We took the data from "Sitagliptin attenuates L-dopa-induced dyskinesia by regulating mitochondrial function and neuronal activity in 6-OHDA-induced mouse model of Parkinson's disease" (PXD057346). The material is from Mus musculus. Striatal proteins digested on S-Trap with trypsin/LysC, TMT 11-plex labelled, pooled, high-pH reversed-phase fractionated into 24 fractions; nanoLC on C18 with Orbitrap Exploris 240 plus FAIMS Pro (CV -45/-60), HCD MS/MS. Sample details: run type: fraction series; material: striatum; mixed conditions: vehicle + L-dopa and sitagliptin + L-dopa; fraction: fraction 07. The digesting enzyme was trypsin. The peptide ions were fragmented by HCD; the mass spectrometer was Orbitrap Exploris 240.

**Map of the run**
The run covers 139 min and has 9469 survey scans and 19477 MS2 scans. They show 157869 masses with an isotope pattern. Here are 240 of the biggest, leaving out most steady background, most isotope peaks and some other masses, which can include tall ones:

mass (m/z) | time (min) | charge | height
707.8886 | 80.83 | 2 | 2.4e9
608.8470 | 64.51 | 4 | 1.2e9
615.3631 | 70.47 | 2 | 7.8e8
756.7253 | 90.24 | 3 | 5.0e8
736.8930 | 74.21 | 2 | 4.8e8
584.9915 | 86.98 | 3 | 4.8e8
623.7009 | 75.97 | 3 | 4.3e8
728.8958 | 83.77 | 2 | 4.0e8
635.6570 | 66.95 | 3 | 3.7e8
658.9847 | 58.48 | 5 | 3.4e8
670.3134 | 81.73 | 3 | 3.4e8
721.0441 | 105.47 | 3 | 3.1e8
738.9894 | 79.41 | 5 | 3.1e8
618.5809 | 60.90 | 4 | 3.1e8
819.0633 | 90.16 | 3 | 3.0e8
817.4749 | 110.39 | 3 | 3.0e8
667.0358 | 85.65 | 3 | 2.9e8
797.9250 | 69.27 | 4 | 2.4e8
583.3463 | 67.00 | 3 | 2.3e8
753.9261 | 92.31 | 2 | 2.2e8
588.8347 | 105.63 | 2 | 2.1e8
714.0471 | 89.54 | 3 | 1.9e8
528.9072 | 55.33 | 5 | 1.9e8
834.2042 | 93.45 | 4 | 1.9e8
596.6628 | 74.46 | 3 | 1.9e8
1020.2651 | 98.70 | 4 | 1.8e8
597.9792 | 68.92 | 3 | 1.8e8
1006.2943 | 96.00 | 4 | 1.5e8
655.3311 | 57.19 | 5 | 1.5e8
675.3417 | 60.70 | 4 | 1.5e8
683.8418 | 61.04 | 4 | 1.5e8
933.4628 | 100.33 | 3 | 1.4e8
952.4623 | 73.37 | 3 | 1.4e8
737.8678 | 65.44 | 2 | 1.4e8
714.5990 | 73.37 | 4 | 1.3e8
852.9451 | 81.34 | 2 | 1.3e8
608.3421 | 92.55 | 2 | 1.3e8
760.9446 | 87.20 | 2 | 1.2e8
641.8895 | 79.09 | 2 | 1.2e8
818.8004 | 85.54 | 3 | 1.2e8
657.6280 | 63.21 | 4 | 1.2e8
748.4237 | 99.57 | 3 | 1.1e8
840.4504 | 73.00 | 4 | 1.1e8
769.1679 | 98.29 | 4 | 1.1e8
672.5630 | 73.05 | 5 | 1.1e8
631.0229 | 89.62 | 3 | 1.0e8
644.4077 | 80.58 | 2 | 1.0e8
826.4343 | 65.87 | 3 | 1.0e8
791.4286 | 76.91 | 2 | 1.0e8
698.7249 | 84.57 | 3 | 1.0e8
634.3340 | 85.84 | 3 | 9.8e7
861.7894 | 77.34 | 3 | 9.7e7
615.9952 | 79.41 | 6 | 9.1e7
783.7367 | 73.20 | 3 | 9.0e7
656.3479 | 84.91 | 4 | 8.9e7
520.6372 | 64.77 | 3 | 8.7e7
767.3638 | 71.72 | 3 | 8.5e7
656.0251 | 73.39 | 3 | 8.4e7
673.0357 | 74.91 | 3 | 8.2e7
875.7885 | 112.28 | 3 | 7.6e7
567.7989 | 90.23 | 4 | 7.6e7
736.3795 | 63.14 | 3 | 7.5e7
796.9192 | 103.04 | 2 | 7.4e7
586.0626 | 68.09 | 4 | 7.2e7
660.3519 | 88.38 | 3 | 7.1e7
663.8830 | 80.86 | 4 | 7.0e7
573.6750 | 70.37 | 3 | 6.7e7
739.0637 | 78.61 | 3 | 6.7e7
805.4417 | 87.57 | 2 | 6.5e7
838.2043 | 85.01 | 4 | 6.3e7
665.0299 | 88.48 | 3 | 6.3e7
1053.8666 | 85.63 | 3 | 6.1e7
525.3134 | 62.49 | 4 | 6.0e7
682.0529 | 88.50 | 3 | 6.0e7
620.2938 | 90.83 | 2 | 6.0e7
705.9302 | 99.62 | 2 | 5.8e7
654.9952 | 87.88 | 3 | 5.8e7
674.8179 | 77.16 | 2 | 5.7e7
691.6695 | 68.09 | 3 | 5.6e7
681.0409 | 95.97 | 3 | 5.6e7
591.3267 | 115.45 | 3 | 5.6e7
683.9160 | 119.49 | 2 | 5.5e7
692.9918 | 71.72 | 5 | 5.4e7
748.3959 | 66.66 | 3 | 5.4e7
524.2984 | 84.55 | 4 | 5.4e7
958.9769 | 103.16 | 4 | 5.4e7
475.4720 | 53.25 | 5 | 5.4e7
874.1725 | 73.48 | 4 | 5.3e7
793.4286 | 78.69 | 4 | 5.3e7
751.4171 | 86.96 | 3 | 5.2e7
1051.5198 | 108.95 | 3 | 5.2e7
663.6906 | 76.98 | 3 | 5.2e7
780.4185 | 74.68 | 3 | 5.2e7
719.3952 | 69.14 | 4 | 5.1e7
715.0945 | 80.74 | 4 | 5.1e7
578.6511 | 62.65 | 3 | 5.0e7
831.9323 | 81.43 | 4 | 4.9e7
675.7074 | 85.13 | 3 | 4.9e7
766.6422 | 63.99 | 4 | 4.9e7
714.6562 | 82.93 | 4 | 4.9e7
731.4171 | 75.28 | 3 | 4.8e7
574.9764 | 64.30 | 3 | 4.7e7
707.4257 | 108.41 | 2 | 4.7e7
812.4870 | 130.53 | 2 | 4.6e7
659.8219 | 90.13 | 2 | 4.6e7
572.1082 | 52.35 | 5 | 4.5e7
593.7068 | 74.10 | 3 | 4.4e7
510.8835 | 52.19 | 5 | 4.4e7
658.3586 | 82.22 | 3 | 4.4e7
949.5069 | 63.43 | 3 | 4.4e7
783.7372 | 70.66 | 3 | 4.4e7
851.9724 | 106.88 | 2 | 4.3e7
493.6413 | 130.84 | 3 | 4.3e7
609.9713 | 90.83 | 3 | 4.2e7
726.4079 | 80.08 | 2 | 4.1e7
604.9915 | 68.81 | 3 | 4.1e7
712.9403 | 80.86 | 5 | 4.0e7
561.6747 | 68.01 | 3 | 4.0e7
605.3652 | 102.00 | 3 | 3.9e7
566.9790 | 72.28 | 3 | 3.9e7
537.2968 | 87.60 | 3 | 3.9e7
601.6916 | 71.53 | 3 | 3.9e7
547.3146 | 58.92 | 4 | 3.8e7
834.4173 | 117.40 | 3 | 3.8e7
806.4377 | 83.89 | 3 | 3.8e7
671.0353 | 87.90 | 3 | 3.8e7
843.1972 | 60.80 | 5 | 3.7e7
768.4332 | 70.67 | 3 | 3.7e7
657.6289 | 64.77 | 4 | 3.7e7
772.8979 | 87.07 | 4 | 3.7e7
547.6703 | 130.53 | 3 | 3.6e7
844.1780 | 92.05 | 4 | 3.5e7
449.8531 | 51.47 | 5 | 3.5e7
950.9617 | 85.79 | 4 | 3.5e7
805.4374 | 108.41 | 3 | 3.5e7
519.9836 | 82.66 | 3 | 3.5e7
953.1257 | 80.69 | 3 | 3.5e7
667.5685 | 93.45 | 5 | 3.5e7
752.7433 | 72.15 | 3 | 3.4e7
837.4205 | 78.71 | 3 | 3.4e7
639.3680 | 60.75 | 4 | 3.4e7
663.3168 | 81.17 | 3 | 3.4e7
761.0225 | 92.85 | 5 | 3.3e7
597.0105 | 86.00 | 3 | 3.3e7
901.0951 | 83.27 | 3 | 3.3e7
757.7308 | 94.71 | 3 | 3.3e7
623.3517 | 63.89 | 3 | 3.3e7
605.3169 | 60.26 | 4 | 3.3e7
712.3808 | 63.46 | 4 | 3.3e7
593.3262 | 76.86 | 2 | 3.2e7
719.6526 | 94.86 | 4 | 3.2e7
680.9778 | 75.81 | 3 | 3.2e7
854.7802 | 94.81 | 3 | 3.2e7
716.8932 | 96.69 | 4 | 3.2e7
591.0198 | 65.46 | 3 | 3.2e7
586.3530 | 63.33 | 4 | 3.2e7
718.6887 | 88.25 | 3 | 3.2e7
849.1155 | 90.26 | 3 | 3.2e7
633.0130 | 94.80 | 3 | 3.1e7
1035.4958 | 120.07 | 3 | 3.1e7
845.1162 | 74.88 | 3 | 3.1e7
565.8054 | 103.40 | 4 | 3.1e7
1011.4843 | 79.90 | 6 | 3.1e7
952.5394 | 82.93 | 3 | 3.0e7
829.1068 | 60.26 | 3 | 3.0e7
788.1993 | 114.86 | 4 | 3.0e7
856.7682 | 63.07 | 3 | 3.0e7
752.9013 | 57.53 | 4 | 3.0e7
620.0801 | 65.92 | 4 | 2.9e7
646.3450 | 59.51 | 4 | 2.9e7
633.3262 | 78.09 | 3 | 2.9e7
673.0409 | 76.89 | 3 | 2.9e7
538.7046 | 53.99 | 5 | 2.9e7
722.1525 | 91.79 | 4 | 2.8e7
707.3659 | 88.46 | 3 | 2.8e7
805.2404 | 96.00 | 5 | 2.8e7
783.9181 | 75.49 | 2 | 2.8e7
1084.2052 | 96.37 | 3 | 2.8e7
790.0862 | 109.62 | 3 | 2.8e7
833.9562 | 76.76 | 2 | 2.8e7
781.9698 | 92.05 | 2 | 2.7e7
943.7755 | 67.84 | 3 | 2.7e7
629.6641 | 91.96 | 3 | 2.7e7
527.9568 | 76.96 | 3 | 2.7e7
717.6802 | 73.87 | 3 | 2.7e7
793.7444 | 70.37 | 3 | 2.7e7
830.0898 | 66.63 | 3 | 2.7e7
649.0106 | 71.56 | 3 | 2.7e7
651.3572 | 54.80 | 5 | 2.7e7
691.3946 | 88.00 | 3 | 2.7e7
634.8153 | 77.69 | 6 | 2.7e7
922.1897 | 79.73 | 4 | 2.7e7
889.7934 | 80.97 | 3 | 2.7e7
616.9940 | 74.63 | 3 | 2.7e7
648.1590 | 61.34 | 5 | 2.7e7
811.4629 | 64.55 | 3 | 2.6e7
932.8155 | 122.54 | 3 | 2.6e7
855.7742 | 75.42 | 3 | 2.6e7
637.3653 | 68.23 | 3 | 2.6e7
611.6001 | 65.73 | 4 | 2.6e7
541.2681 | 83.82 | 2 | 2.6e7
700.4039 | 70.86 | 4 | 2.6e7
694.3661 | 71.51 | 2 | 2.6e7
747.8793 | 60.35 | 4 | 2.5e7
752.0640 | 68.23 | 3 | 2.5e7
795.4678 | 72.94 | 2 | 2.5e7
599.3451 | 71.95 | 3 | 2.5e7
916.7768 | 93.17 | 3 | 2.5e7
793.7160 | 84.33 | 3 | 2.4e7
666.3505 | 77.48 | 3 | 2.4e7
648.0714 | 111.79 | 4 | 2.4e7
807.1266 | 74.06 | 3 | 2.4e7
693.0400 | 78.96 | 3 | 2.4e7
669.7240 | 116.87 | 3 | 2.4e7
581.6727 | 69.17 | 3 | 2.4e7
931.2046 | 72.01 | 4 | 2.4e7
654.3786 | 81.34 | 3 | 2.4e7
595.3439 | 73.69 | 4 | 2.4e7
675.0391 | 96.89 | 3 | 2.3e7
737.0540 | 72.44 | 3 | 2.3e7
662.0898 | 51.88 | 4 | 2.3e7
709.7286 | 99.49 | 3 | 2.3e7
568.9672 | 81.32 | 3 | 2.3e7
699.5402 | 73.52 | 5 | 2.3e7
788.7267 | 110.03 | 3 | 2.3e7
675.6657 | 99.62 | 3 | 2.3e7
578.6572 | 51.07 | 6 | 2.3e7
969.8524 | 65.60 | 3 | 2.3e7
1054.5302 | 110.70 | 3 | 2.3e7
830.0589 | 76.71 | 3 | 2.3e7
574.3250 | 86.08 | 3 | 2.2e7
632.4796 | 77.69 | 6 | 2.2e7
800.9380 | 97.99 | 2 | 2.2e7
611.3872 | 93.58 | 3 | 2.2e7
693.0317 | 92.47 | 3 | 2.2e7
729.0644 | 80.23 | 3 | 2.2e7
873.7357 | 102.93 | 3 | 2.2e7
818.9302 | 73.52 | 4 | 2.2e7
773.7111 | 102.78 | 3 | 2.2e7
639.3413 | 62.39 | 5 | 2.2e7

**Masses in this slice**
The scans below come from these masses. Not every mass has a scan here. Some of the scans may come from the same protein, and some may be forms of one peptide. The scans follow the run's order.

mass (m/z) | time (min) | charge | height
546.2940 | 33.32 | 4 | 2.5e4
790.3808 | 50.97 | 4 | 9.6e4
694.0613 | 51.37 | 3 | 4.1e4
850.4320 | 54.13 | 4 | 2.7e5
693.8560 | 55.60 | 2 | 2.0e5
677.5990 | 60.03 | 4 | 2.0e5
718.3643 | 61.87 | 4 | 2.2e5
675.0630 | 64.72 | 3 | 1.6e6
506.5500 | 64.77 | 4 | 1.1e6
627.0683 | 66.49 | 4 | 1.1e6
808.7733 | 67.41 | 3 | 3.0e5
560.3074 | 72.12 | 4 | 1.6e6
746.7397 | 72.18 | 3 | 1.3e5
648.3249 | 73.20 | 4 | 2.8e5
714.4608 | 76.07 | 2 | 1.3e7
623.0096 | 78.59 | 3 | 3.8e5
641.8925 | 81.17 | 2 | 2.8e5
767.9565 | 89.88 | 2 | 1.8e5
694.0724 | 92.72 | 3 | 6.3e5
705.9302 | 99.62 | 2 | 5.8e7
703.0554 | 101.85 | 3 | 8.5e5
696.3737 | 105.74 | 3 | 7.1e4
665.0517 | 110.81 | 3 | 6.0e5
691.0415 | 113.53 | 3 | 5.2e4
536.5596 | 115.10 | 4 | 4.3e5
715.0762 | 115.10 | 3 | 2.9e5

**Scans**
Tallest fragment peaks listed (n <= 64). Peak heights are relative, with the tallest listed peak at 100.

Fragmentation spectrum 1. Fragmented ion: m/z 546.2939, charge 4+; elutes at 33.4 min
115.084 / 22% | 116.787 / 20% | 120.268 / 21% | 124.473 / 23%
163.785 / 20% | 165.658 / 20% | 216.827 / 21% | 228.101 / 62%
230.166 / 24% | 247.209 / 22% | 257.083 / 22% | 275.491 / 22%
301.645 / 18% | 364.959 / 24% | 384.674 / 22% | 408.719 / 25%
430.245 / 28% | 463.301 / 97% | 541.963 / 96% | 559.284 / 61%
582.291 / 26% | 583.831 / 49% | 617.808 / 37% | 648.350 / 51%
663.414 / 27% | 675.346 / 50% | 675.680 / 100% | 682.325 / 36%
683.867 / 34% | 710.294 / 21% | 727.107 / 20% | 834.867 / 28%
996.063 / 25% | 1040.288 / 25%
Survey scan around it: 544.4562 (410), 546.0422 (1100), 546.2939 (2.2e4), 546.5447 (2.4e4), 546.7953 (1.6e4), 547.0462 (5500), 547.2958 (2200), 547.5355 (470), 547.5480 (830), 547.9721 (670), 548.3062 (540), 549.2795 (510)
Shortlist:
- (tmt)-EAETRAEFAERTVSK(tmt) | 95%
- (tmt)-EAETRAEFAERSVTK(tmt) | 5%
Source protein: Tropomyosin alpha-4 chain (Tpm4, Q6IRU2)
Ions assigned for the leading candidate:
- 230.166: cleaved tag
- 408.719: b5++
- 430.245: b2
- 463.301: y2
- 541.963: y12+++
- 559.284: b3
- 582.291: b8++
- 583.831: y8++
- 617.808: b9++
- 648.350: y9++
- 663.414: y4
- 682.325: b10++
- 683.867: y10++

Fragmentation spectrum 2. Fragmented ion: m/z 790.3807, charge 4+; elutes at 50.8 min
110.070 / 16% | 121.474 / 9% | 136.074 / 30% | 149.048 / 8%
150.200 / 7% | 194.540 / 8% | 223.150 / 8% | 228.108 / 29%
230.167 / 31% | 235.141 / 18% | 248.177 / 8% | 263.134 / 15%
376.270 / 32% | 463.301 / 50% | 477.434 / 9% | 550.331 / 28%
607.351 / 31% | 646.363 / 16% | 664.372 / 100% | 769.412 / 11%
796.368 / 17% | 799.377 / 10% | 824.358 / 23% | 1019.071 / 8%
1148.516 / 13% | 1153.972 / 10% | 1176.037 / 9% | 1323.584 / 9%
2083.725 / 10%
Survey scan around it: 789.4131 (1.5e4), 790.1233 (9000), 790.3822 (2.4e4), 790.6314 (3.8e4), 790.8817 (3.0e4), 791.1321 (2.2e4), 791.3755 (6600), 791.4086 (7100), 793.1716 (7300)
Shortlist:
- VYYFNHITNASQWERPSGGSTVGGSSK(tmt) | 90%
Source protein: Peptidyl-prolyl cis-trans isomerase NIMA-interacting 1 (Pin1, Q9QUR7)
Ions assigned:
- 110.070: imm(H)
- 136.074: imm(Y)
- 223.150: y2-H2O++
- 230.167: cleaved tag
- 235.141: a2
- 263.134: b2
- 376.270: y1
- 463.301: y2
- 550.331: y3
- 607.351: y4
- 646.363: y5-H2O
- 664.372: y5
- 796.368: a6
- 824.358: b6

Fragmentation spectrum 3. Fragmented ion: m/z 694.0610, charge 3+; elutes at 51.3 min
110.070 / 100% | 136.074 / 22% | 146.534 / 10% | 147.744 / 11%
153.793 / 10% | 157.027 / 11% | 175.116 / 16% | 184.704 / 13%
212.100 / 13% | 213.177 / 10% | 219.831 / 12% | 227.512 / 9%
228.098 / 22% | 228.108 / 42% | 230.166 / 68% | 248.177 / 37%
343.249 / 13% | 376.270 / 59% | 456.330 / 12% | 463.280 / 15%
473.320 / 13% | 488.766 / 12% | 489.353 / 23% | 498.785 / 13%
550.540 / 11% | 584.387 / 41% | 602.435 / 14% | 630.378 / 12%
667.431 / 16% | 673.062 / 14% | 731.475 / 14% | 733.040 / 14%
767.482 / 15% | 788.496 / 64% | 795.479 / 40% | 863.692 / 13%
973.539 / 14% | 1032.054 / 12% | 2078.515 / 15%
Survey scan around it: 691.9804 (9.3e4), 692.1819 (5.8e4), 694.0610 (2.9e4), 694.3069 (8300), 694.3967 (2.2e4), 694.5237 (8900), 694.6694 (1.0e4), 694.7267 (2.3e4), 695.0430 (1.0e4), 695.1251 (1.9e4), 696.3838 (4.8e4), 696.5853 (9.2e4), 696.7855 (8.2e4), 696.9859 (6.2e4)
Shortlist:
- (tmt)-LLQM(ox)QPAQHGEIIK(tmt) | 99%
Source protein: AP-3 complex subunit beta-2 (Ap3b2, Q9JME5)
Ions assigned:
- 110.070: imm(H)
- 230.166: cleaved tag
- 343.249: b1
- 376.270: y1
- 456.330: b2
- 463.280: y6++
- 489.353: y2
- 584.387: b3
- 602.435: y3
- 731.475: y4
- 788.496: y5
- 795.479: b5-CH4SO

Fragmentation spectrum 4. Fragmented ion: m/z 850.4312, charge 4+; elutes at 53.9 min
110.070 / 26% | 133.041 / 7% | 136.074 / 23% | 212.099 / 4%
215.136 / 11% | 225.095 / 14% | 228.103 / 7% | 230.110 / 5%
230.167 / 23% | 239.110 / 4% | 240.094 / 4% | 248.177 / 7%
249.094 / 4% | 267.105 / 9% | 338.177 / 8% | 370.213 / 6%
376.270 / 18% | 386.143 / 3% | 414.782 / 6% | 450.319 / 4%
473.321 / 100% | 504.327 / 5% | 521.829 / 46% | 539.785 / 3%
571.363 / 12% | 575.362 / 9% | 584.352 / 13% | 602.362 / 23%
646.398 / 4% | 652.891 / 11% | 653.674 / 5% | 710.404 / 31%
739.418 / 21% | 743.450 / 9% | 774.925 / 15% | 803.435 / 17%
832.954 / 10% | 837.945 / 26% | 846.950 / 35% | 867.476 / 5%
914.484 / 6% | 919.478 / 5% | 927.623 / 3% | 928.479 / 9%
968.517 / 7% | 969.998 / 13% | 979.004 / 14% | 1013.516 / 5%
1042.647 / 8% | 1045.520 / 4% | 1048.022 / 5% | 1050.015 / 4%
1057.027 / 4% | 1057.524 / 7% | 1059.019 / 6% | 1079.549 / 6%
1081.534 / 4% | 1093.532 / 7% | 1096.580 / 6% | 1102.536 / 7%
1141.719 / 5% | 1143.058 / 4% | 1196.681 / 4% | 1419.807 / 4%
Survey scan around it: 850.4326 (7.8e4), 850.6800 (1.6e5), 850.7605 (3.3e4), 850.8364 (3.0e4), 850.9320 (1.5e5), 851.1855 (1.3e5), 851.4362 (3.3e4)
Shortlist:
- (tmt)-IQK(tmt)VDVYDEGSYTC(cam)SVQTQHEPK(tmt) | 99%
Source protein: Limbic system-associated membrane protein (Lsamp, Q8BLK3)
Ions assigned:
- 110.070: imm(H)
- 133.041: imm(C(cam))
- 136.074: imm(Y)
- 212.099: int. QT-H2O
- 230.110: int. QT
- 230.167: cleaved tag
- 239.110: int. HE-CO
- 249.094: int. HE-H2O
- 267.105: int. HE
- 370.213: y4++
- 376.270: y1
- 414.782: b3++
- 473.321: y2
- 521.829: b5++
- 539.785: y7-H2O++
- 571.363: b6++
- 584.352: y3-H2O
- 602.362: y3
- 652.891: b7++
- 710.404: b8++
- 739.418: y4
- 774.925: b9++
- 803.435: b10++
- 837.945: b11-H2O++
- 846.950: b11++
- 867.476: y5
- 919.478: b12-H2O++
- 927.623: b4
- 928.479: b12++
- 968.517: y6
- 969.998: b13-H2O++
- 979.004: b13++
- 1042.647: b5
- 1050.015: b14-H2O++
- 1059.019: b14++
- 1079.549: y7-NH3
- 1093.532: b15-H2O++
- 1096.580: y7
- 1102.536: b15++
- 1141.719: b6
- 1143.058: b16-H2O++
- 1419.807: b8

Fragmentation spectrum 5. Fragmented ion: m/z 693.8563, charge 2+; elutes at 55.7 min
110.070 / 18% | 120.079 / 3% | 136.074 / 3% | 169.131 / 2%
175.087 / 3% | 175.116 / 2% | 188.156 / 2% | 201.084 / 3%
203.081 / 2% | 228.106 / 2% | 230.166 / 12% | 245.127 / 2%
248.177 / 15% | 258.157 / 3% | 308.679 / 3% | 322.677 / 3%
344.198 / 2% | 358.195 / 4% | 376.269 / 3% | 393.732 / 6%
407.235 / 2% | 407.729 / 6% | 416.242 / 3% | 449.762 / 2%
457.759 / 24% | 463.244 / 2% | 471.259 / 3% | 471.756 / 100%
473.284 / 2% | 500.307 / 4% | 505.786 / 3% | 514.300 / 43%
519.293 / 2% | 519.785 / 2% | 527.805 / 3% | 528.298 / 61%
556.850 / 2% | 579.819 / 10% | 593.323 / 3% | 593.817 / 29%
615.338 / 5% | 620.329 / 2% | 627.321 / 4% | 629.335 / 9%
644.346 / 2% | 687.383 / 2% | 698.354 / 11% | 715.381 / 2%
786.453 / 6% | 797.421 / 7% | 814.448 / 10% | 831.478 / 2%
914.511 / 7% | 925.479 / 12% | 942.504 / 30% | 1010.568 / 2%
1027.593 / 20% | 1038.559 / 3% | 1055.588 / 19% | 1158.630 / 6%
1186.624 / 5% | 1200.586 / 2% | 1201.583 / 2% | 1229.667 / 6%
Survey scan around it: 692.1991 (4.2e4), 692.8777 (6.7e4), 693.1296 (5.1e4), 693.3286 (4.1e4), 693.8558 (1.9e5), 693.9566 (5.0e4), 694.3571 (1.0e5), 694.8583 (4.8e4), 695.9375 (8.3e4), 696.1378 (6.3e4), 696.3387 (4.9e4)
Shortlist: none found

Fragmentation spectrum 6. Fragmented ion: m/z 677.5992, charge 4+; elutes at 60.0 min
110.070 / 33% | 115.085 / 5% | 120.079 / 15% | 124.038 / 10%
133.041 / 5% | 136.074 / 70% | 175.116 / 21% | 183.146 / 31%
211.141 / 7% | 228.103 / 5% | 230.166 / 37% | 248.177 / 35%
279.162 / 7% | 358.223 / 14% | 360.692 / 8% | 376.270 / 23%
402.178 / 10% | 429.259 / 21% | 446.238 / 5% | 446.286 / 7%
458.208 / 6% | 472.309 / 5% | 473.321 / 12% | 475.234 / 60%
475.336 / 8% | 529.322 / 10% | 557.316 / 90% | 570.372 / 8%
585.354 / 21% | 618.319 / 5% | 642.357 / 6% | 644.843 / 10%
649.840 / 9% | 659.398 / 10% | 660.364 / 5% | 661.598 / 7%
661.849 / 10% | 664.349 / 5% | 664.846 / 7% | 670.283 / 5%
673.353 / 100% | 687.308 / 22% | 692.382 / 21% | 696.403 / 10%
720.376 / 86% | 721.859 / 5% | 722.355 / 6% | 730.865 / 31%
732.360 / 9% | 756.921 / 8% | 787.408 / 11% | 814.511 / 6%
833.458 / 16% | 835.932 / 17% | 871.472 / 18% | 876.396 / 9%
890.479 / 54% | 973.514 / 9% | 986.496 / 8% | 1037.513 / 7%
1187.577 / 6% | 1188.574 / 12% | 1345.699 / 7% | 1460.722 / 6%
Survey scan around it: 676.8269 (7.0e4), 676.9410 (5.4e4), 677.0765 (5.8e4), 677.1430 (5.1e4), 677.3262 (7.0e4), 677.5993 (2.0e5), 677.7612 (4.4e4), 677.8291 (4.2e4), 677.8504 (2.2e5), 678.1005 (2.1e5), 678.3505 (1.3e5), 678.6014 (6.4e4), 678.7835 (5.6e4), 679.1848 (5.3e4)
Shortlist:
- (tmt)-QAQYLGM(ox)PIN(deam)GPFK(tmt)PDHYR | 99%
Source protein: Adenosylhomocysteinase (Ahcy, P50247)
Ions assigned:
- 110.070: imm(H)
- 120.079: imm(F)
- 136.074: imm(Y)
- 175.116: y1
- 183.146: int. PI-CO
- 211.141: int. PI
- 230.166: cleaved tag
- 358.223: b1
- 429.259: b2
- 458.208: y3-NH3
- 475.234: y3
- 529.322: a3
- 557.316: b3
- 644.843: y8++
- 659.398: int. GPFK(tmt)
- 661.598: precursor-CH4SO++++
- 661.849: precursor-CH4SO++++ 13C
- 664.349: y9-H2O++
- 664.846: y9-NH3++
- 670.283: y5-NH3
- 673.353: y9++
- 687.308: y5
- 692.382: a4
- 720.376: b4
- 721.859: y10-H2O++
- 722.355: y10-NH3++
- 730.865: y10++
- 787.408: y11++
- 833.458: b5
- 835.932: y12++
- 890.479: b6
- 973.514: b7-CH4SO
- 1037.513: b7
- 1345.699: y9
- 1460.722: y10

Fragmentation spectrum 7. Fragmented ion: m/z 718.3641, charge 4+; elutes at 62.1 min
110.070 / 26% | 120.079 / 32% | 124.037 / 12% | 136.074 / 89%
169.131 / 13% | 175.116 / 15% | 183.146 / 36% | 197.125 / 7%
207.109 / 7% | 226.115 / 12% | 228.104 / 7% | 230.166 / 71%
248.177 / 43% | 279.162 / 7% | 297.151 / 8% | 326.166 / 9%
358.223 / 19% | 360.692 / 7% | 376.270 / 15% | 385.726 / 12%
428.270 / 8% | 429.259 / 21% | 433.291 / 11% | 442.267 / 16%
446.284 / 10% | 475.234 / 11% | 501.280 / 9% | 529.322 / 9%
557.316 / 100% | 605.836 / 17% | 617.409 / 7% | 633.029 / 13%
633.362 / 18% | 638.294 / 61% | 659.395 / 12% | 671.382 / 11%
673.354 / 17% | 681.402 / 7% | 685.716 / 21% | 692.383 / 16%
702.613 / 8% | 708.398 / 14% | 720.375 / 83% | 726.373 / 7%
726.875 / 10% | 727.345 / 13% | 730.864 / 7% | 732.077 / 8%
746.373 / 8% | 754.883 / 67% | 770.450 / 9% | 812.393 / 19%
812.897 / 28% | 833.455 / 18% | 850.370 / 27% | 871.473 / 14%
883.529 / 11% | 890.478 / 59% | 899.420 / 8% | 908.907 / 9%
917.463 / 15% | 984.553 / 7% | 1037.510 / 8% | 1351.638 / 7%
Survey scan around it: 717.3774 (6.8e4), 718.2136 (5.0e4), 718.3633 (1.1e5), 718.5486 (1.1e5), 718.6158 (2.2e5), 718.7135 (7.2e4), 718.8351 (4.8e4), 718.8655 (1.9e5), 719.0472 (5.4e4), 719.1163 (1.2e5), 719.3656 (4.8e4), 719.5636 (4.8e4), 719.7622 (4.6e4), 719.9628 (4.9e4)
Compared with scan 6, this peptide measures about 163.06 Da heavier. Shared peaks include scan 6's b1, b2, b3, b4, b5, b6 and b7. Shifted by that mass, divided by the ion's charge: that scan's y3 to 638.294 (y4 here), y5 to 850.370 (y6 here), y8++ to 726.373 (y9++ here), y9++ to 754.883 (y10++ here), y10++ to 812.393 (y11++ here).
Shortlist:
- (tmt)-QAQYLGM(ox)PIN(deam)GPFK(tmt)PDHYRY | 90%
Source protein: Adenosylhomocysteinase (Ahcy, P50247)
Ions assigned:
- 110.070: imm(H)
- 120.079: imm(F)
- 136.074: imm(Y)
- 230.166: cleaved tag
- 326.166: int. PIN(deam)
- 358.223: b1
- 429.259: b2
- 529.322: a3
- 557.316: b3
- 638.294: y4
- 659.395: int. GPFK(tmt)
- 692.383: a4
- 720.375: b4
- 726.373: y9++
- 726.875: y9++ 13C
- 746.373: y10-NH3++
- 754.883: y10++
- 812.393: y11++
- 812.897: y11++ 13C
- 833.455: b5
- 850.370: y6
- 890.478: b6
- 917.463: y13++
- 1037.510: b7

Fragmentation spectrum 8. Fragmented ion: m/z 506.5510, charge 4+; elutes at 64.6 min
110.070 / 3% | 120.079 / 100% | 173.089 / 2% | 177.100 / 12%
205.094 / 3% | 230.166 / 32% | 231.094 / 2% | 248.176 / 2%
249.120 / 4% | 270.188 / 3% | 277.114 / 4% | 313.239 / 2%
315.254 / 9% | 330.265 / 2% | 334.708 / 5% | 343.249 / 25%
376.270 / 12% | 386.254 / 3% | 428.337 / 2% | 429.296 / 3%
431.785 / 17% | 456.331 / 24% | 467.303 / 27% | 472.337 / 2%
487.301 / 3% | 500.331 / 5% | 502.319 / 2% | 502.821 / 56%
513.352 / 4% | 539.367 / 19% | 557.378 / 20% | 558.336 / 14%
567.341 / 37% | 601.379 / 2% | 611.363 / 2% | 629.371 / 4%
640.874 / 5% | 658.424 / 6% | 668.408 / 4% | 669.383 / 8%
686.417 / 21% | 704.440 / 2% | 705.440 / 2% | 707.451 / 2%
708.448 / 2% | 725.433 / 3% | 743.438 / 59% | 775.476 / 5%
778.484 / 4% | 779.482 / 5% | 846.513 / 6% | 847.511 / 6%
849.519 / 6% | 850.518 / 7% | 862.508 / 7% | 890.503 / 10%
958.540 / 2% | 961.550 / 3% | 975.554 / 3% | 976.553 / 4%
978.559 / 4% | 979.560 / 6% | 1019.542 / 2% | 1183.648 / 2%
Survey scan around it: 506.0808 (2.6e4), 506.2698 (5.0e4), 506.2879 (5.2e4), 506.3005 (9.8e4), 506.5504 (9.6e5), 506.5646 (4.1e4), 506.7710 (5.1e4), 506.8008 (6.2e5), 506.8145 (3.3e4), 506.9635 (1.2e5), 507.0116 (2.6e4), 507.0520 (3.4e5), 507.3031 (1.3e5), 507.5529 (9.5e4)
Shortlist:
- (tmt)-IITEGFEAAK(tmt)EK(tmt) | 99%
Source protein: T-complex protein 1 subunit zeta (Cct6a, P80317)
Ions assigned:
- 120.079: imm(F)
- 177.100: int. GF-CO
- 205.094: int. GF
- 230.166: cleaved tag
- 231.094: int. TE
- 249.120: int. FE-CO
- 277.114: int. FE
- 315.254: a1
- 343.249: b1
- 376.270: y1
- 428.337: a2
- 429.296: int. AK(tmt)
- 431.785: y3++
- 456.331: b2
- 467.303: y4++
- 487.301: y2-H2O
- 500.331: int. AAK(tmt)
- 502.821: y5++
- 539.367: b3-H2O
- 557.378: b3
- 558.336: y6-H2O++
- 567.341: y6++
- 629.371: int. EAAK(tmt)
- 640.874: y7++
- 658.424: a4
- 668.408: b4-H2O
- 669.383: y8++
- 686.417: b4
- 725.433: b5-H2O
- 743.438: b5
- 862.508: a6
- 890.503: b6
- 1019.542: b7

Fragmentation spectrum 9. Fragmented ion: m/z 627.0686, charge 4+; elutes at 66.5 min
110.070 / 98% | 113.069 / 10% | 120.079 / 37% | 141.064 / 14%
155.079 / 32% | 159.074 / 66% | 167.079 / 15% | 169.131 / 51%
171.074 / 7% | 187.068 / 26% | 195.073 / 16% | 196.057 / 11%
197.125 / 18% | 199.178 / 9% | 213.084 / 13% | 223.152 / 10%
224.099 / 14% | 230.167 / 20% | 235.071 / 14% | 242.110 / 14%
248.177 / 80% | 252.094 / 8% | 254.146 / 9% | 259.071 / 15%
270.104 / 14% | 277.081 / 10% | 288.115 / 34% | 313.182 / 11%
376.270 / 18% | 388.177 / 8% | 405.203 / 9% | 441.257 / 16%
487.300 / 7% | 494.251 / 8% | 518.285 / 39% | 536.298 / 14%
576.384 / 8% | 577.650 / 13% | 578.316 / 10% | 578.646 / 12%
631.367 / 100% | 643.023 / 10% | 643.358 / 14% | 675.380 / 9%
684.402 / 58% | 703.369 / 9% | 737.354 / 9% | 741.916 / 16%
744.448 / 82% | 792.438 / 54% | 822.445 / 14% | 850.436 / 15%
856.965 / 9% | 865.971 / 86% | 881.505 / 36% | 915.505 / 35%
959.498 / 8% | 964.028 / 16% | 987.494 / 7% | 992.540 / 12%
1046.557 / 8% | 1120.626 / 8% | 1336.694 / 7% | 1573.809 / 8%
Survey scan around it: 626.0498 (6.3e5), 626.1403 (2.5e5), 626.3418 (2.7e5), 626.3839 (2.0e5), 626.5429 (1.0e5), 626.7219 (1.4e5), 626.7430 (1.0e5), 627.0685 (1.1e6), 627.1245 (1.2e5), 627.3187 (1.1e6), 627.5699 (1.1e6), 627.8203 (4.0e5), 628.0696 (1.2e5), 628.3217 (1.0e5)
Shortlist:
- (tmt)-TGEM(ox)SGPVFTDSGIHIILRTE | 90%
Source protein: Peptidyl-prolyl cis-trans isomerase NIMA-interacting 1 (Pin1, Q9QUR7)
Ions assigned:
- 110.070: imm(H)
- 120.079: imm(F)
- 224.099: int. SGP-H2O
- 230.167: cleaved tag
- 242.110: int. SGP
- 254.146: int. GPV
- 388.177: y3-NH3
- 405.203: y3
- 441.257: y7++
- 518.285: y4
- 631.367: y5
- 744.448: y6
- 881.505: y7
- 1120.626: y10-H2O
- 1336.694: y12-H2O

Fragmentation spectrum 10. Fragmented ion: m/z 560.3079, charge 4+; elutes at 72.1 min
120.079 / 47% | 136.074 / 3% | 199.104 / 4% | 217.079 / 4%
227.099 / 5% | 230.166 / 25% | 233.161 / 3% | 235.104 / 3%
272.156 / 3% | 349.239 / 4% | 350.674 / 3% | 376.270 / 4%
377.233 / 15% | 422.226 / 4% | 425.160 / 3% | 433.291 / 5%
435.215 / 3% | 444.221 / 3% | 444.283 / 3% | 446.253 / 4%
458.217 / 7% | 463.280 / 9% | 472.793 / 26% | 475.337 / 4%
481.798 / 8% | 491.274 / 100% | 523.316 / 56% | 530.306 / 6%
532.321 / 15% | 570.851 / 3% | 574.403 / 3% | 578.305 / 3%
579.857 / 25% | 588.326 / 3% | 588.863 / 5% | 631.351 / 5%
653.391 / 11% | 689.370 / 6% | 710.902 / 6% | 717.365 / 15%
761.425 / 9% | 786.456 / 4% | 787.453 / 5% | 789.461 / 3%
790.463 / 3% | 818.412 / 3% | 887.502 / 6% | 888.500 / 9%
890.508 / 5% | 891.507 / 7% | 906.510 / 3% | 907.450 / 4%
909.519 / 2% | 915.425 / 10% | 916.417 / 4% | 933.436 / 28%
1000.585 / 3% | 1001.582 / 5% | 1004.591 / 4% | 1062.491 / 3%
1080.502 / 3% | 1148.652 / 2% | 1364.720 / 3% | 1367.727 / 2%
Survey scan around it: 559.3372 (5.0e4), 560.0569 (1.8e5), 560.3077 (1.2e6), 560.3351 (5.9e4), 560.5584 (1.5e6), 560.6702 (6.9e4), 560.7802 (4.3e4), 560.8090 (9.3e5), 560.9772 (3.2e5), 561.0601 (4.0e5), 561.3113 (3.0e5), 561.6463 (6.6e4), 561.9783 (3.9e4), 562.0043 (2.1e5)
Shortlist:
- (tmt)-IEK(tmt)DTAEEINNM(ox)K(tmt) | 90%
Source protein: BRCA1-associated protein (Brap, Q99MP8)
Ions assigned:
- 376.270: y1
- 472.793: b4++
- 523.316: y2

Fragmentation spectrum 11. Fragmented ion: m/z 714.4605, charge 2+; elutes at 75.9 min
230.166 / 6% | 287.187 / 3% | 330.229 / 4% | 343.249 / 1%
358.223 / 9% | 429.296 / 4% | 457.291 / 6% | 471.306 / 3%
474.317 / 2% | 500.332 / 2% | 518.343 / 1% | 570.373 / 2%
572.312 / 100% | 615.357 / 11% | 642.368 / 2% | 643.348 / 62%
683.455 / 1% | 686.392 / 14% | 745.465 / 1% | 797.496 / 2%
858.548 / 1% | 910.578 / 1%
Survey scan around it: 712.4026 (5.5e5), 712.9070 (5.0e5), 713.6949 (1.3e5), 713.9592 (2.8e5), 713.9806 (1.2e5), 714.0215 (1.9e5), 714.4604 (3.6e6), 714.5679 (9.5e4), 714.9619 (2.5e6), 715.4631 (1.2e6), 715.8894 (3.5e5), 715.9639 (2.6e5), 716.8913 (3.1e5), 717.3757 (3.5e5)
Shortlist:
- (tmt)-LQVINLAAK(tmt) | 90%
Source protein: AP-3 complex subunit beta-2 (Ap3b2, Q9JME5)
Ions assigned:
- 230.166: cleaved tag
- 343.249: b1
- 429.296: y2-H2O
- 471.306: b2
- 500.332: y3-H2O
- 518.343: y3
- 570.373: b3
- 683.455: b4
- 745.465: y5
- 797.496: b5
- 858.548: y6
- 910.578: b6

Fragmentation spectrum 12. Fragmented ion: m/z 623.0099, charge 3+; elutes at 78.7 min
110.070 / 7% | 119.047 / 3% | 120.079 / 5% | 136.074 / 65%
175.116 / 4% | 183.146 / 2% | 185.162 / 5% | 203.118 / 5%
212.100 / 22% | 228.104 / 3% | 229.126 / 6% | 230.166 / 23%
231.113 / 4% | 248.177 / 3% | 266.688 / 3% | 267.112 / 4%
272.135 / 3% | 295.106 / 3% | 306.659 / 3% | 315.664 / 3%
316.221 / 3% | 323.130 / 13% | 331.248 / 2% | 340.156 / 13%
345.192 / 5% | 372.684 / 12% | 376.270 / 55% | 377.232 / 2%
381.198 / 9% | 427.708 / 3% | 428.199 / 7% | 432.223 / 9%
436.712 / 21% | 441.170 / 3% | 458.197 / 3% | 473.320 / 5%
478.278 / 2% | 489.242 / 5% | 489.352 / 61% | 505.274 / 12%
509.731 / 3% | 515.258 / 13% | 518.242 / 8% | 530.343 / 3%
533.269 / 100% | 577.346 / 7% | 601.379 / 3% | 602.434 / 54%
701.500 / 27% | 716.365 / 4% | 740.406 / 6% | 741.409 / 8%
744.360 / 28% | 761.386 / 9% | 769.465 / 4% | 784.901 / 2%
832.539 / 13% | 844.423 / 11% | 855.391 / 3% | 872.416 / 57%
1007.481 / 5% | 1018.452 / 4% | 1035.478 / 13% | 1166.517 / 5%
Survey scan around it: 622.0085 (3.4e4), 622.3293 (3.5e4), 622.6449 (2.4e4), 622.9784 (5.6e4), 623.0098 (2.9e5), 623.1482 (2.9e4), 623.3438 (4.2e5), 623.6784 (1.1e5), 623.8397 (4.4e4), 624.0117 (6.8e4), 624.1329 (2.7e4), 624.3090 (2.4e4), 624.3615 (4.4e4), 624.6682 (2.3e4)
Shortlist:
- (tmt)-DSTPNQYMVLIK(tmt) | 99%
Source protein: BRCA1-associated protein (Brap, Q99MP8)
Ions assigned:
- 136.074: imm(Y)
- 203.118: int. MV-CO
- 212.100: int. PN
- 230.166: cleaved tag
- 231.113: int. MV
- 267.112: int. YM-CO
- 295.106: int. YM
- 340.156: int. PNQ
- 345.192: b1
- 376.270: y1
- 432.223: b2
- 489.352: y2
- 505.274: a3
- 515.258: b3-H2O
- 533.269: b3
- 602.434: y3
- 701.500: y4
- 716.365: a5
- 744.360: b5
- 832.539: y5
- 844.423: a6
- 855.391: b6-NH3
- 872.416: b6
- 1007.481: a7
- 1018.452: b7-NH3
- 1035.478: b7
- 1166.517: b8

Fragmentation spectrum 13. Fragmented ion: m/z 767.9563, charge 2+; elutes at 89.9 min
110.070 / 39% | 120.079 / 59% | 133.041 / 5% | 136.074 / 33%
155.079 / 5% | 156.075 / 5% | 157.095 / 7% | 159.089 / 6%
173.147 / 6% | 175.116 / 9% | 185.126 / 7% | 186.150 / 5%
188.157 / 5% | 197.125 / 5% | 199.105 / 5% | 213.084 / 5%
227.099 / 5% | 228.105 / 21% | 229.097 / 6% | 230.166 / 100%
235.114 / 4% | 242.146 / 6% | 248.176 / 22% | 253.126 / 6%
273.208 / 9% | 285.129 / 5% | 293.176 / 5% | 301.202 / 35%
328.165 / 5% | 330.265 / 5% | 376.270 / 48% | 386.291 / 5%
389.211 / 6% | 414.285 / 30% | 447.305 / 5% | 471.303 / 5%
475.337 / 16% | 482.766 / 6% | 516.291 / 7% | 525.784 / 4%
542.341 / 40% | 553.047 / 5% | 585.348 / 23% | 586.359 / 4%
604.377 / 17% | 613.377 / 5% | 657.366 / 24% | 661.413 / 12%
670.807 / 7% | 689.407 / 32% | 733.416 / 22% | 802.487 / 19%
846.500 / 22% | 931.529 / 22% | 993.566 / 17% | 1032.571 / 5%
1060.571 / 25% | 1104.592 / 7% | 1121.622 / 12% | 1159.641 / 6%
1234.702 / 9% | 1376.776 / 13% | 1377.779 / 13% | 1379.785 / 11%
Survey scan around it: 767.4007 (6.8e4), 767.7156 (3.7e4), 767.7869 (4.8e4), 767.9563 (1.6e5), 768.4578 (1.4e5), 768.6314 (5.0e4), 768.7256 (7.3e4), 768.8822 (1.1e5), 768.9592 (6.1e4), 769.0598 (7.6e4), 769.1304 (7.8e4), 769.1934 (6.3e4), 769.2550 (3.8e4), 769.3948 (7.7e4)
Shortlist:
- (tmt)-ALQFLEQ(deam)VK(tmt) | 99%
Source protein: T-complex protein 1 subunit zeta (Cct6a, P80317)
Ions assigned:
- 120.079: imm(F)
- 230.166: cleaved tag
- 242.146: int. LQ
- 273.208: a1
- 301.202: b1
- 376.270: y1
- 386.291: a2
- 389.211: int. LQF
- 414.285: b2
- 475.337: y2
- 542.341: b3
- 604.377: y3
- 661.413: a4
- 689.407: b4
- 733.416: y4
- 802.487: b5
- 846.500: y5
- 931.529: b6
- 993.566: y6
- 1032.571: a7
- 1060.571: b7
- 1104.592: y7-NH3
- 1121.622: y7
- 1159.641: b8
- 1234.702: y8

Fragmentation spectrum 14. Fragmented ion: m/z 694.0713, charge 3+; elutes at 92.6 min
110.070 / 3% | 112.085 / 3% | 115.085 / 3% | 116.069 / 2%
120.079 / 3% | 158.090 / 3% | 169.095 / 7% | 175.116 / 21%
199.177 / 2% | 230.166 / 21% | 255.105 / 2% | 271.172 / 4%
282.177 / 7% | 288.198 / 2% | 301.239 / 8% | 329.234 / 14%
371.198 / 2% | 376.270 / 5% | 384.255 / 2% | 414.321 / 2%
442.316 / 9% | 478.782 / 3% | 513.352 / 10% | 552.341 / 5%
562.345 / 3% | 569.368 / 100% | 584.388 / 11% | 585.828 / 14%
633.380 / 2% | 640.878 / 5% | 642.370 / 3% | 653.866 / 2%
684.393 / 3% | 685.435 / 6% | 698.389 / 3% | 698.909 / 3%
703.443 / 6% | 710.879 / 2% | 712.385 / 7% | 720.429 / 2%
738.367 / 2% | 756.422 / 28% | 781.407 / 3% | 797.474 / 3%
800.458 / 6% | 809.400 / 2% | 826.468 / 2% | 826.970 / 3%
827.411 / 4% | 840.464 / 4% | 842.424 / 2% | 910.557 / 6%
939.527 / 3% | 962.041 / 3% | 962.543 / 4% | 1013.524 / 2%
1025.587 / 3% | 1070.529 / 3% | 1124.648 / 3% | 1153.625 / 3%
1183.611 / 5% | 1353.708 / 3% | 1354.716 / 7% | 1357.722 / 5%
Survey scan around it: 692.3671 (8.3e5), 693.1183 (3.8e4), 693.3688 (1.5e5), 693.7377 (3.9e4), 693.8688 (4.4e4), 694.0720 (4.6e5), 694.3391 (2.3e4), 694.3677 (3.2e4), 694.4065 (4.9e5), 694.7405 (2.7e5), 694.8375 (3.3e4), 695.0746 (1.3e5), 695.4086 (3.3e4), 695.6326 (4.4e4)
Shortlist:
- (tmt)-VIAATN(deam)RVDILDPALLR | 99%
Source protein: 26S proteasome regulatory subunit 6A (Psmc3, O88685)
Ions assigned:
- 112.085: imm(R-NH3)
- 158.090: y1-NH3
- 169.095: int. PA
- 175.116: y1
- 230.166: cleaved tag
- 271.172: y2-NH3
- 282.177: int. PAL
- 288.198: y2
- 301.239: a1
- 329.234: b1
- 371.198: int. N(deam)RV
- 384.255: y3-NH3
- 414.321: a2
- 442.316: b2
- 478.782: b7++
- 513.352: b3
- 552.341: y5-NH3
- 569.368: y5
- 584.388: b4
- 585.828: b9++
- 640.878: y11++
- 642.370: b10++
- 684.393: y6
- 685.435: b5
- 698.389: y12++
- 698.909: b11++
- 756.422: b12++
- 797.474: y7
- 800.458: b6
- 840.464: b14++
- 910.557: y8
- 939.527: b7-NH3
- 1025.587: y9
- 1124.648: y10
- 1153.625: b9-NH3

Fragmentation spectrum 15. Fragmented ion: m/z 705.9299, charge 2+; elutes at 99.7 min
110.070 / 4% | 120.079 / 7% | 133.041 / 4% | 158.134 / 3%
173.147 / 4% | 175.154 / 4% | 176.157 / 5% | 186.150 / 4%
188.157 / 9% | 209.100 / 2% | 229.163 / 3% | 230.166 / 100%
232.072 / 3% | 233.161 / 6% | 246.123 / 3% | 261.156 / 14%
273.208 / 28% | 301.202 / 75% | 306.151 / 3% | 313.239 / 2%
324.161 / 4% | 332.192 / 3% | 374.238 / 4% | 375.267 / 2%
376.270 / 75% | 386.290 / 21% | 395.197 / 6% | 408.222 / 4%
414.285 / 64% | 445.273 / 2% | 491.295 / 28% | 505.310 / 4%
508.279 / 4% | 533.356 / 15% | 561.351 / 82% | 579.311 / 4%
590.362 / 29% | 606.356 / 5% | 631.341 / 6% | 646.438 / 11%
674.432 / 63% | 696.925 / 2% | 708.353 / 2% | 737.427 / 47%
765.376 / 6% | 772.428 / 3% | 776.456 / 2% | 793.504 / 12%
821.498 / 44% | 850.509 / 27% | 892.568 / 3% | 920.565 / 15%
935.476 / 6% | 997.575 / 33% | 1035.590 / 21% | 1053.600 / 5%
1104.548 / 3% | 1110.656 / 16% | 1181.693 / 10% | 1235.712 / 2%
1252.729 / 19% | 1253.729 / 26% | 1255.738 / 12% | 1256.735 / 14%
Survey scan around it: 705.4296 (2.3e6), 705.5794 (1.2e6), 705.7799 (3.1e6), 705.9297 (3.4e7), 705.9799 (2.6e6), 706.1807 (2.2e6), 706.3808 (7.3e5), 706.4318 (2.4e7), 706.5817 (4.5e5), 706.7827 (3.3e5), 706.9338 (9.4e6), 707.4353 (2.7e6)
Shortlist:
- (tmt)-AIFLFVDK(tmt) | 99%
Source protein: Gamma-aminobutyric acid receptor-associated protein-like 2 (Gabarapl2, P60521)
Ions assigned:
- 120.079: imm(F)
- 230.166: cleaved tag
- 233.161: int. IF-CO
- 261.156: int. IF
- 273.208: a1
- 301.202: b1
- 374.238: int. IFL
- 376.270: y1
- 386.290: a2
- 408.222: int. FLF
- 414.285: b2
- 491.295: y2
- 533.356: a3
- 561.351: b3
- 590.362: y3
- 646.438: a4
- 674.432: b4
- 696.925: precursor-H2O++
- 737.427: y4
- 793.504: a5
- 821.498: b5
- 850.509: y5
- 892.568: a6
- 920.565: b6
- 997.575: y6
- 1035.590: b7
- 1110.656: y7

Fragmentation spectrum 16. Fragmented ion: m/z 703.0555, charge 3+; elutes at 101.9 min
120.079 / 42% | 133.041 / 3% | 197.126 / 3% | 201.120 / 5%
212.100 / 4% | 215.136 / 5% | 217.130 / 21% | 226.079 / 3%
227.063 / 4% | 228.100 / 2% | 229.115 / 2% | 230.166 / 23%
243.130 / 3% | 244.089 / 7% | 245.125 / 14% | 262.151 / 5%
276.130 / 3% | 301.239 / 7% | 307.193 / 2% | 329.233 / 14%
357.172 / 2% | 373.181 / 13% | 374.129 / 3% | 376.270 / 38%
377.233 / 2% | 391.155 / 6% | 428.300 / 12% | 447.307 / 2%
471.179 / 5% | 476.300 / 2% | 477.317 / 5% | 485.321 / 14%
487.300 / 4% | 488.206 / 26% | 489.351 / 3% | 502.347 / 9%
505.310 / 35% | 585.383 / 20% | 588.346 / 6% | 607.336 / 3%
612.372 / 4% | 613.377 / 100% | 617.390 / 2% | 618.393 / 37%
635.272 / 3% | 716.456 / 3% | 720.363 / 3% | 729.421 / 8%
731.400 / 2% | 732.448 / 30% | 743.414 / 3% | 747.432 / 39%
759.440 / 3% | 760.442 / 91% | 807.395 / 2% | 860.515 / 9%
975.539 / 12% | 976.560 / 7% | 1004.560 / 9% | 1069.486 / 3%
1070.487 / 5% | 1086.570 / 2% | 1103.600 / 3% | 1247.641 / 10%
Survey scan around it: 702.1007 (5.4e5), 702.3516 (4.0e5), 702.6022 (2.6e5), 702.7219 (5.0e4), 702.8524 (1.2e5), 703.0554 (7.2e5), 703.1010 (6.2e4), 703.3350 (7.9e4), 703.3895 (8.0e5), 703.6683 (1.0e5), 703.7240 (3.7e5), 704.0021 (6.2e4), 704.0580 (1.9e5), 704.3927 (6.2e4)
Shortlist:
- (tmt)-VVGQFPFQDIELEK(tmt) | 99%
Source protein: Exocyst complex component 6B (Exoc6b, A6H5Z3)
Ions assigned:
- 120.079: imm(F)
- 201.120: int. DI-CO
- 215.136: int. IE-CO
- 217.130: int. FP-CO
- 229.115: int. DI
- 230.166: cleaved tag
- 243.130: int. IE
- 244.089: int. QD
- 245.125: int. FP
- 276.130: int. QF
- 301.239: a1
- 329.233: b1
- 357.172: int. QDI
- 373.181: int. QFP
- 376.270: y1
- 391.155: int. FQD
- 428.300: b2
- 485.321: b3
- 487.300: y2-H2O
- 488.206: int. PFQD
- 505.310: y2
- 585.383: a4
- 613.377: b4
- 618.393: y3
- 729.421: y4-H2O
- 732.448: a5
- 743.414: b5-NH3
- 747.432: y4
- 760.442: b5
- 860.515: y5
- 975.539: y6
- 976.560: a7
- 1004.560: b7
- 1086.570: y7-NH3
- 1103.600: y7
- 1247.641: b9

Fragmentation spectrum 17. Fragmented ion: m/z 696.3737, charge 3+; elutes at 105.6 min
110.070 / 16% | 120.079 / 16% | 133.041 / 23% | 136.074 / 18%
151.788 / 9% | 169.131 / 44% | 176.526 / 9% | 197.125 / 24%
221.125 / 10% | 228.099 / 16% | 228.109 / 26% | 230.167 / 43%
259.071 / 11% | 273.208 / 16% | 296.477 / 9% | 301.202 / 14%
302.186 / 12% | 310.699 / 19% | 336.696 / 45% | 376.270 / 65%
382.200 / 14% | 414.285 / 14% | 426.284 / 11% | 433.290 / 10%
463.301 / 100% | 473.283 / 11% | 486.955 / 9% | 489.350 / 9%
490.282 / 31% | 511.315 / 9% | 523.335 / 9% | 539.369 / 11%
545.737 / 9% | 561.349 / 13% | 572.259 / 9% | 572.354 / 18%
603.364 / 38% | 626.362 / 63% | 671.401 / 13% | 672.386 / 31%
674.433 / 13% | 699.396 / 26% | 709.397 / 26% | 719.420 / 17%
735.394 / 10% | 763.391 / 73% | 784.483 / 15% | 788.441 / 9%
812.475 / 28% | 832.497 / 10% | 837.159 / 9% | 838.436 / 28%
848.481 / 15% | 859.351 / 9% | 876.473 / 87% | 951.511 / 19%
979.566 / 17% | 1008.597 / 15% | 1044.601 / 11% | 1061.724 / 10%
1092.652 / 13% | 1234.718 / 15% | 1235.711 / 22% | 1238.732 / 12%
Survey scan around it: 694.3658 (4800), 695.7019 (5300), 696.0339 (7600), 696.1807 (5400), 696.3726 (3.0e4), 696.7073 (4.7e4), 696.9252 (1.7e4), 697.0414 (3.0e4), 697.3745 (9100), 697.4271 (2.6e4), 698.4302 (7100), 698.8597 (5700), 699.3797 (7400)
Shortlist:
- (tmt)-LM(ox)LC(cam)LPVLEM(ox)YSK(tmt) | 99%
Source protein: Exocyst complex component 6B (Exoc6b, A6H5Z3)
Ions assigned:
- 133.041: imm(C(cam))
- 136.074: imm(Y)
- 230.167: cleaved tag
- 376.270: y1
- 426.284: b2-CH4SO
- 463.301: y2
- 490.282: b2
- 539.369: b3-CH4SO
- 603.364: b3
- 626.362: y3
- 699.396: b4-CH4SO
- 709.397: y4-CH4SO
- 735.394: a4
- 763.391: b4
- 812.475: b5-CH4SO
- 838.436: y5-CH4SO
- 848.481: a5
- 876.473: b5
- 1008.597: b7-CH4SO

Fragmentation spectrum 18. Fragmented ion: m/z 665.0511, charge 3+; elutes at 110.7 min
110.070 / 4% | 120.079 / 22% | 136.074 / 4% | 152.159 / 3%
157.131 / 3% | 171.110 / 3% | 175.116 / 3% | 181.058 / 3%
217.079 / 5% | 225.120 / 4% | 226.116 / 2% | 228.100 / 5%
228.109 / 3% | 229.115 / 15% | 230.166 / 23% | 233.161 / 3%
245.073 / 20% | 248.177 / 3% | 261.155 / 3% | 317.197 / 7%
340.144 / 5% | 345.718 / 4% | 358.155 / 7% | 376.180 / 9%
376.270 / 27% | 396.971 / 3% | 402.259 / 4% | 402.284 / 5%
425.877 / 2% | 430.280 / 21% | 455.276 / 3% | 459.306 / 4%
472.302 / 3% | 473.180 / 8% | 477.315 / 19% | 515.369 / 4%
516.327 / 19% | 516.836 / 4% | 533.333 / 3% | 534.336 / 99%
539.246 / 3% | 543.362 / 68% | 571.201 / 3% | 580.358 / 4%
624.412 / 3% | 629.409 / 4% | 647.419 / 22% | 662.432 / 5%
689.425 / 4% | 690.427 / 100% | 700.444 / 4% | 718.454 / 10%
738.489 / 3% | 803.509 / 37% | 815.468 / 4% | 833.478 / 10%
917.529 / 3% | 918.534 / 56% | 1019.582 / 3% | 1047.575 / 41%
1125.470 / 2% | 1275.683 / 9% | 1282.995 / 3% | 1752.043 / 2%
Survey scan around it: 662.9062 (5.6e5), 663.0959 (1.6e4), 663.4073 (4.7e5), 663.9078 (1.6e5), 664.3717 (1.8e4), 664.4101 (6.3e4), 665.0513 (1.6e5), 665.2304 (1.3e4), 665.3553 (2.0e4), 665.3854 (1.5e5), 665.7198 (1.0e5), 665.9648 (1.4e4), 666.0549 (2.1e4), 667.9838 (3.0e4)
Shortlist:
- (tmt)-SIIFIDELDAIGTK(tmt) | 99%
Source protein: 26S proteasome regulatory subunit 6A (Psmc3, O88685)
Ions assigned:
- 120.079: imm(F)
- 171.110: int. IG
- 217.079: int. DE-CO
- 229.115: int. ID
- 230.166: cleaved tag
- 233.161: int. IF-CO
- 245.073: int. DE
- 261.155: int. IF
- 317.197: b1
- 340.144: int. IDE-H2O
- 358.155: int. IDE
- 376.180: int. FID
- 376.270: y1
- 402.284: a2
- 430.280: b2
- 459.306: y2-H2O
- 473.180: int. DELD
- 477.315: y2
- 515.369: a3
- 516.327: y3-H2O
- 534.336: y3
- 543.362: b3
- 629.409: y4-H2O
- 647.419: y4
- 662.432: a4
- 690.427: b4
- 700.444: y5-H2O
- 718.454: y5
- 803.509: b5
- 815.468: y6-H2O
- 833.478: y6
- 918.534: b6
- 1019.582: a7
- 1047.575: b7
- 1275.683: b9

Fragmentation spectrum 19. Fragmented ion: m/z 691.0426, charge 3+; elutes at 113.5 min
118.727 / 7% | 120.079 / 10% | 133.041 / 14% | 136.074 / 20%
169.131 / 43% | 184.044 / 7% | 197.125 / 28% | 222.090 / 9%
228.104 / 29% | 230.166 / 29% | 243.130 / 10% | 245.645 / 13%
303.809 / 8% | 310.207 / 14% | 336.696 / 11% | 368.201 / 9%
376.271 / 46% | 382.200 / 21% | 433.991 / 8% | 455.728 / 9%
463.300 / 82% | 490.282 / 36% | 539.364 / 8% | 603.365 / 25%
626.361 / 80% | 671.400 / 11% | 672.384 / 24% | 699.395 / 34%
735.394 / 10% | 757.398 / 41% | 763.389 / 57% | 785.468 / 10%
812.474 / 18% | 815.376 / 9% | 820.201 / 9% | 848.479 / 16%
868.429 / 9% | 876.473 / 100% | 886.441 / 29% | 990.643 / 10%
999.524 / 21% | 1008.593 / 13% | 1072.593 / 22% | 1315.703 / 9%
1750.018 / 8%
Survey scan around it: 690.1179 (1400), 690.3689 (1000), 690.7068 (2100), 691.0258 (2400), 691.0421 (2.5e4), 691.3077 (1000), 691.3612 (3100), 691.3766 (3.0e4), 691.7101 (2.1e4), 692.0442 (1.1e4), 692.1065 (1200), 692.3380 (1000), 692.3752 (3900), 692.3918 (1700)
Compared with scan 17, this peptide measures about 15.99 Da lighter. Recurring here: that scan's b2, b3, b4, b5, y1, y2 and y3.
Shortlist:
- (tmt)-LM(ox)LC(cam)LPVLEMYSK(tmt) | 99%
Source protein: Exocyst complex component 6B (Exoc6b, A6H5Z3)
Ions assigned:
- 133.041: imm(C(cam))
- 136.074: imm(Y)
- 169.131: int. PV-CO
- 197.125: int. PV
- 230.166: cleaved tag
- 243.130: int. LE
- 310.207: int. LPV
- 376.271: y1
- 463.300: y2
- 490.282: b2
- 539.364: b3-CH4SO
- 603.365: b3
- 626.361: y3
- 699.395: b4-CH4SO
- 735.394: a4
- 757.398: y4
- 763.389: b4
- 812.474: b5-CH4SO
- 848.479: a5
- 868.429: y5-H2O
- 876.473: b5
- 886.441: y5
- 999.524: y6
- 1008.593: b7-CH4SO
- 1072.593: b7

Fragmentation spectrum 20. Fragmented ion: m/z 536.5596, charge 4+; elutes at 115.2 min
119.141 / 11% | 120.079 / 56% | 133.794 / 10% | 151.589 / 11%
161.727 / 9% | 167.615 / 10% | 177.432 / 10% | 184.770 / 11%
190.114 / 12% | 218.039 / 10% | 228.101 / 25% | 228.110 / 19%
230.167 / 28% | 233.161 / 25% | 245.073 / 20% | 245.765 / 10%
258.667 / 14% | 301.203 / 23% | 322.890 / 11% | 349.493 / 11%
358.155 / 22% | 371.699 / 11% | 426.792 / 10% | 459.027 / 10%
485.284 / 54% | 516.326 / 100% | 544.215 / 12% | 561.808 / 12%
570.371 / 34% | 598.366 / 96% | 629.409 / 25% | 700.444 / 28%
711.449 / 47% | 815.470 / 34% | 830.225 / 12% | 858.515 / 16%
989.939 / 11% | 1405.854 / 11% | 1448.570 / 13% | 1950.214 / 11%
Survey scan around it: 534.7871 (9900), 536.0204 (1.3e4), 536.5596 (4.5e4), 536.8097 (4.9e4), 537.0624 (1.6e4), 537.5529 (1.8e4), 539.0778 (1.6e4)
Shortlist:
- (tmt)-APSIIFIDELDAIGT(-h2o)K(tmt) | 90%
Source protein: 26S proteasome regulatory subunit 6A (Psmc3, O88685)
Ions assigned:
- 120.079: imm(F)
- 230.167: cleaved tag
- 245.073: int. DE
- 258.667: y3++
- 301.203: b1
- 358.155: int. IDE
- 485.284: b3
- 516.326: y3
- 570.371: a4
- 598.366: b4
- 629.409: y4
- 700.444: y5
- 711.449: b5
- 815.470: y6
- 858.515: b6

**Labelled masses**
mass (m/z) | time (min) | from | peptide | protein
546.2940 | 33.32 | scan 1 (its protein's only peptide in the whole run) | (tmt)-EAETRAEFAERTVSK(tmt) | Tpm4 (rests on one peptide)
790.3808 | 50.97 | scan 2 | VYYFNHITNASQWERPSGGSTVGGSSK(tmt) | Pin1
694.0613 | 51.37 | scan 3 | (tmt)-LLQM(ox)QPAQHGEIIK(tmt) | Ap3b2
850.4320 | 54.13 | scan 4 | (tmt)-IQK(tmt)VDVYDEGSYTC(cam)SVQTQHEPK(tmt) | Lsamp
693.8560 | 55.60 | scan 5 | unknown | -
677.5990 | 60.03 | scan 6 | (tmt)-QAQYLGM(ox)PIN(deam)GPFK(tmt)PDHYR | Ahcy
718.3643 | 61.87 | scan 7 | (tmt)-QAQYLGM(ox)PIN(deam)GPFK(tmt)PDHYRY | Ahcy
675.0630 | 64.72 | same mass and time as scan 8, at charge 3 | (tmt)-IITEGFEAAK(tmt)EK(tmt) | Cct6a
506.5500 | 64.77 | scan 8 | (tmt)-IITEGFEAAK(tmt)EK(tmt) | Cct6a
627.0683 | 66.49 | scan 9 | (tmt)-TGEM(ox)SGPVFTDSGIHIILRTE | Pin1
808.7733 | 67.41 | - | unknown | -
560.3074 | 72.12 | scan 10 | (tmt)-IEK(tmt)DTAEEINNM(ox)K(tmt) | Brap
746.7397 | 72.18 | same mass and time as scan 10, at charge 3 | (tmt)-IEK(tmt)DTAEEINNM(ox)K(tmt) | Brap
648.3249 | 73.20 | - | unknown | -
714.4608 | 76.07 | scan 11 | (tmt)-LQVINLAAK(tmt) | Ap3b2
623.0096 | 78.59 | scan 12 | (tmt)-DSTPNQYMVLIK(tmt) | Brap
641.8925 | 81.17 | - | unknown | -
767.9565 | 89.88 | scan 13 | (tmt)-ALQFLEQ(deam)VK(tmt) | Cct6a
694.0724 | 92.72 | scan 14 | (tmt)-VIAATN(deam)RVDILDPALLR | Psmc3
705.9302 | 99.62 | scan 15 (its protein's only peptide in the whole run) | (tmt)-AIFLFVDK(tmt) | Gabarapl2 (rests on one peptide)
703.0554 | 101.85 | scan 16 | (tmt)-VVGQFPFQDIELEK(tmt) | Exoc6b
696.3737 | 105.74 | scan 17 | (tmt)-LM(ox)LC(cam)LPVLEM(ox)YSK(tmt) | Exoc6b
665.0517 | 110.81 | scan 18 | (tmt)-SIIFIDELDAIGTK(tmt) | Psmc3
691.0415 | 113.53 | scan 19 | (tmt)-LM(ox)LC(cam)LPVLEMYSK(tmt) | Exoc6b
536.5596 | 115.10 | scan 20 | (tmt)-APSIIFIDELDAIGT(-h2o)K(tmt) | Psmc3
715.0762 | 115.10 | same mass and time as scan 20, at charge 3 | (tmt)-APSIIFIDELDAIGT(-h2o)K(tmt) | Psmc3

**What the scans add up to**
- Scans 2 and 9: 2 peptides of Peptidyl-prolyl cis-trans isomerase NIMA-interacting 1 (Pin1, Q9QUR7). These scans cover residues 22-48 and 145-165 of its 165 residues.
- Scans 3 and 11: 2 peptides of AP-3 complex subunit beta-2 (Ap3b2, Q9JME5). These scans cover residues 473-486 and 539-547 of its 1082 residues.
- Scans 6 and 7: 2 peptides of Adenosylhomocysteinase (Ahcy, P50247). These scans cover residues 413-432 of its 432 residues.
- Scans 8 and 13: 2 peptides of T-complex protein 1 subunit zeta (Cct6a, P80317). These scans cover residues 118-138 of its 531 residues.
- Scans 10 and 12: 2 peptides of BRCA1-associated protein (Brap, Q99MP8). These scans cover residues 195-206 and 429-441 of its 591 residues.
- Scans 14, 18 and 20: 3 peptides of 26S proteasome regulatory subunit 6A (Psmc3, O88685). These scans cover residues 282-297 and 331-347 of its 442 residues.
- Scans 16, 17 and 19: 2 peptides of Exocyst complex component 6B (Exoc6b, A6H5Z3). These scans cover residues 133-145 and 467-480 of its 810 residues.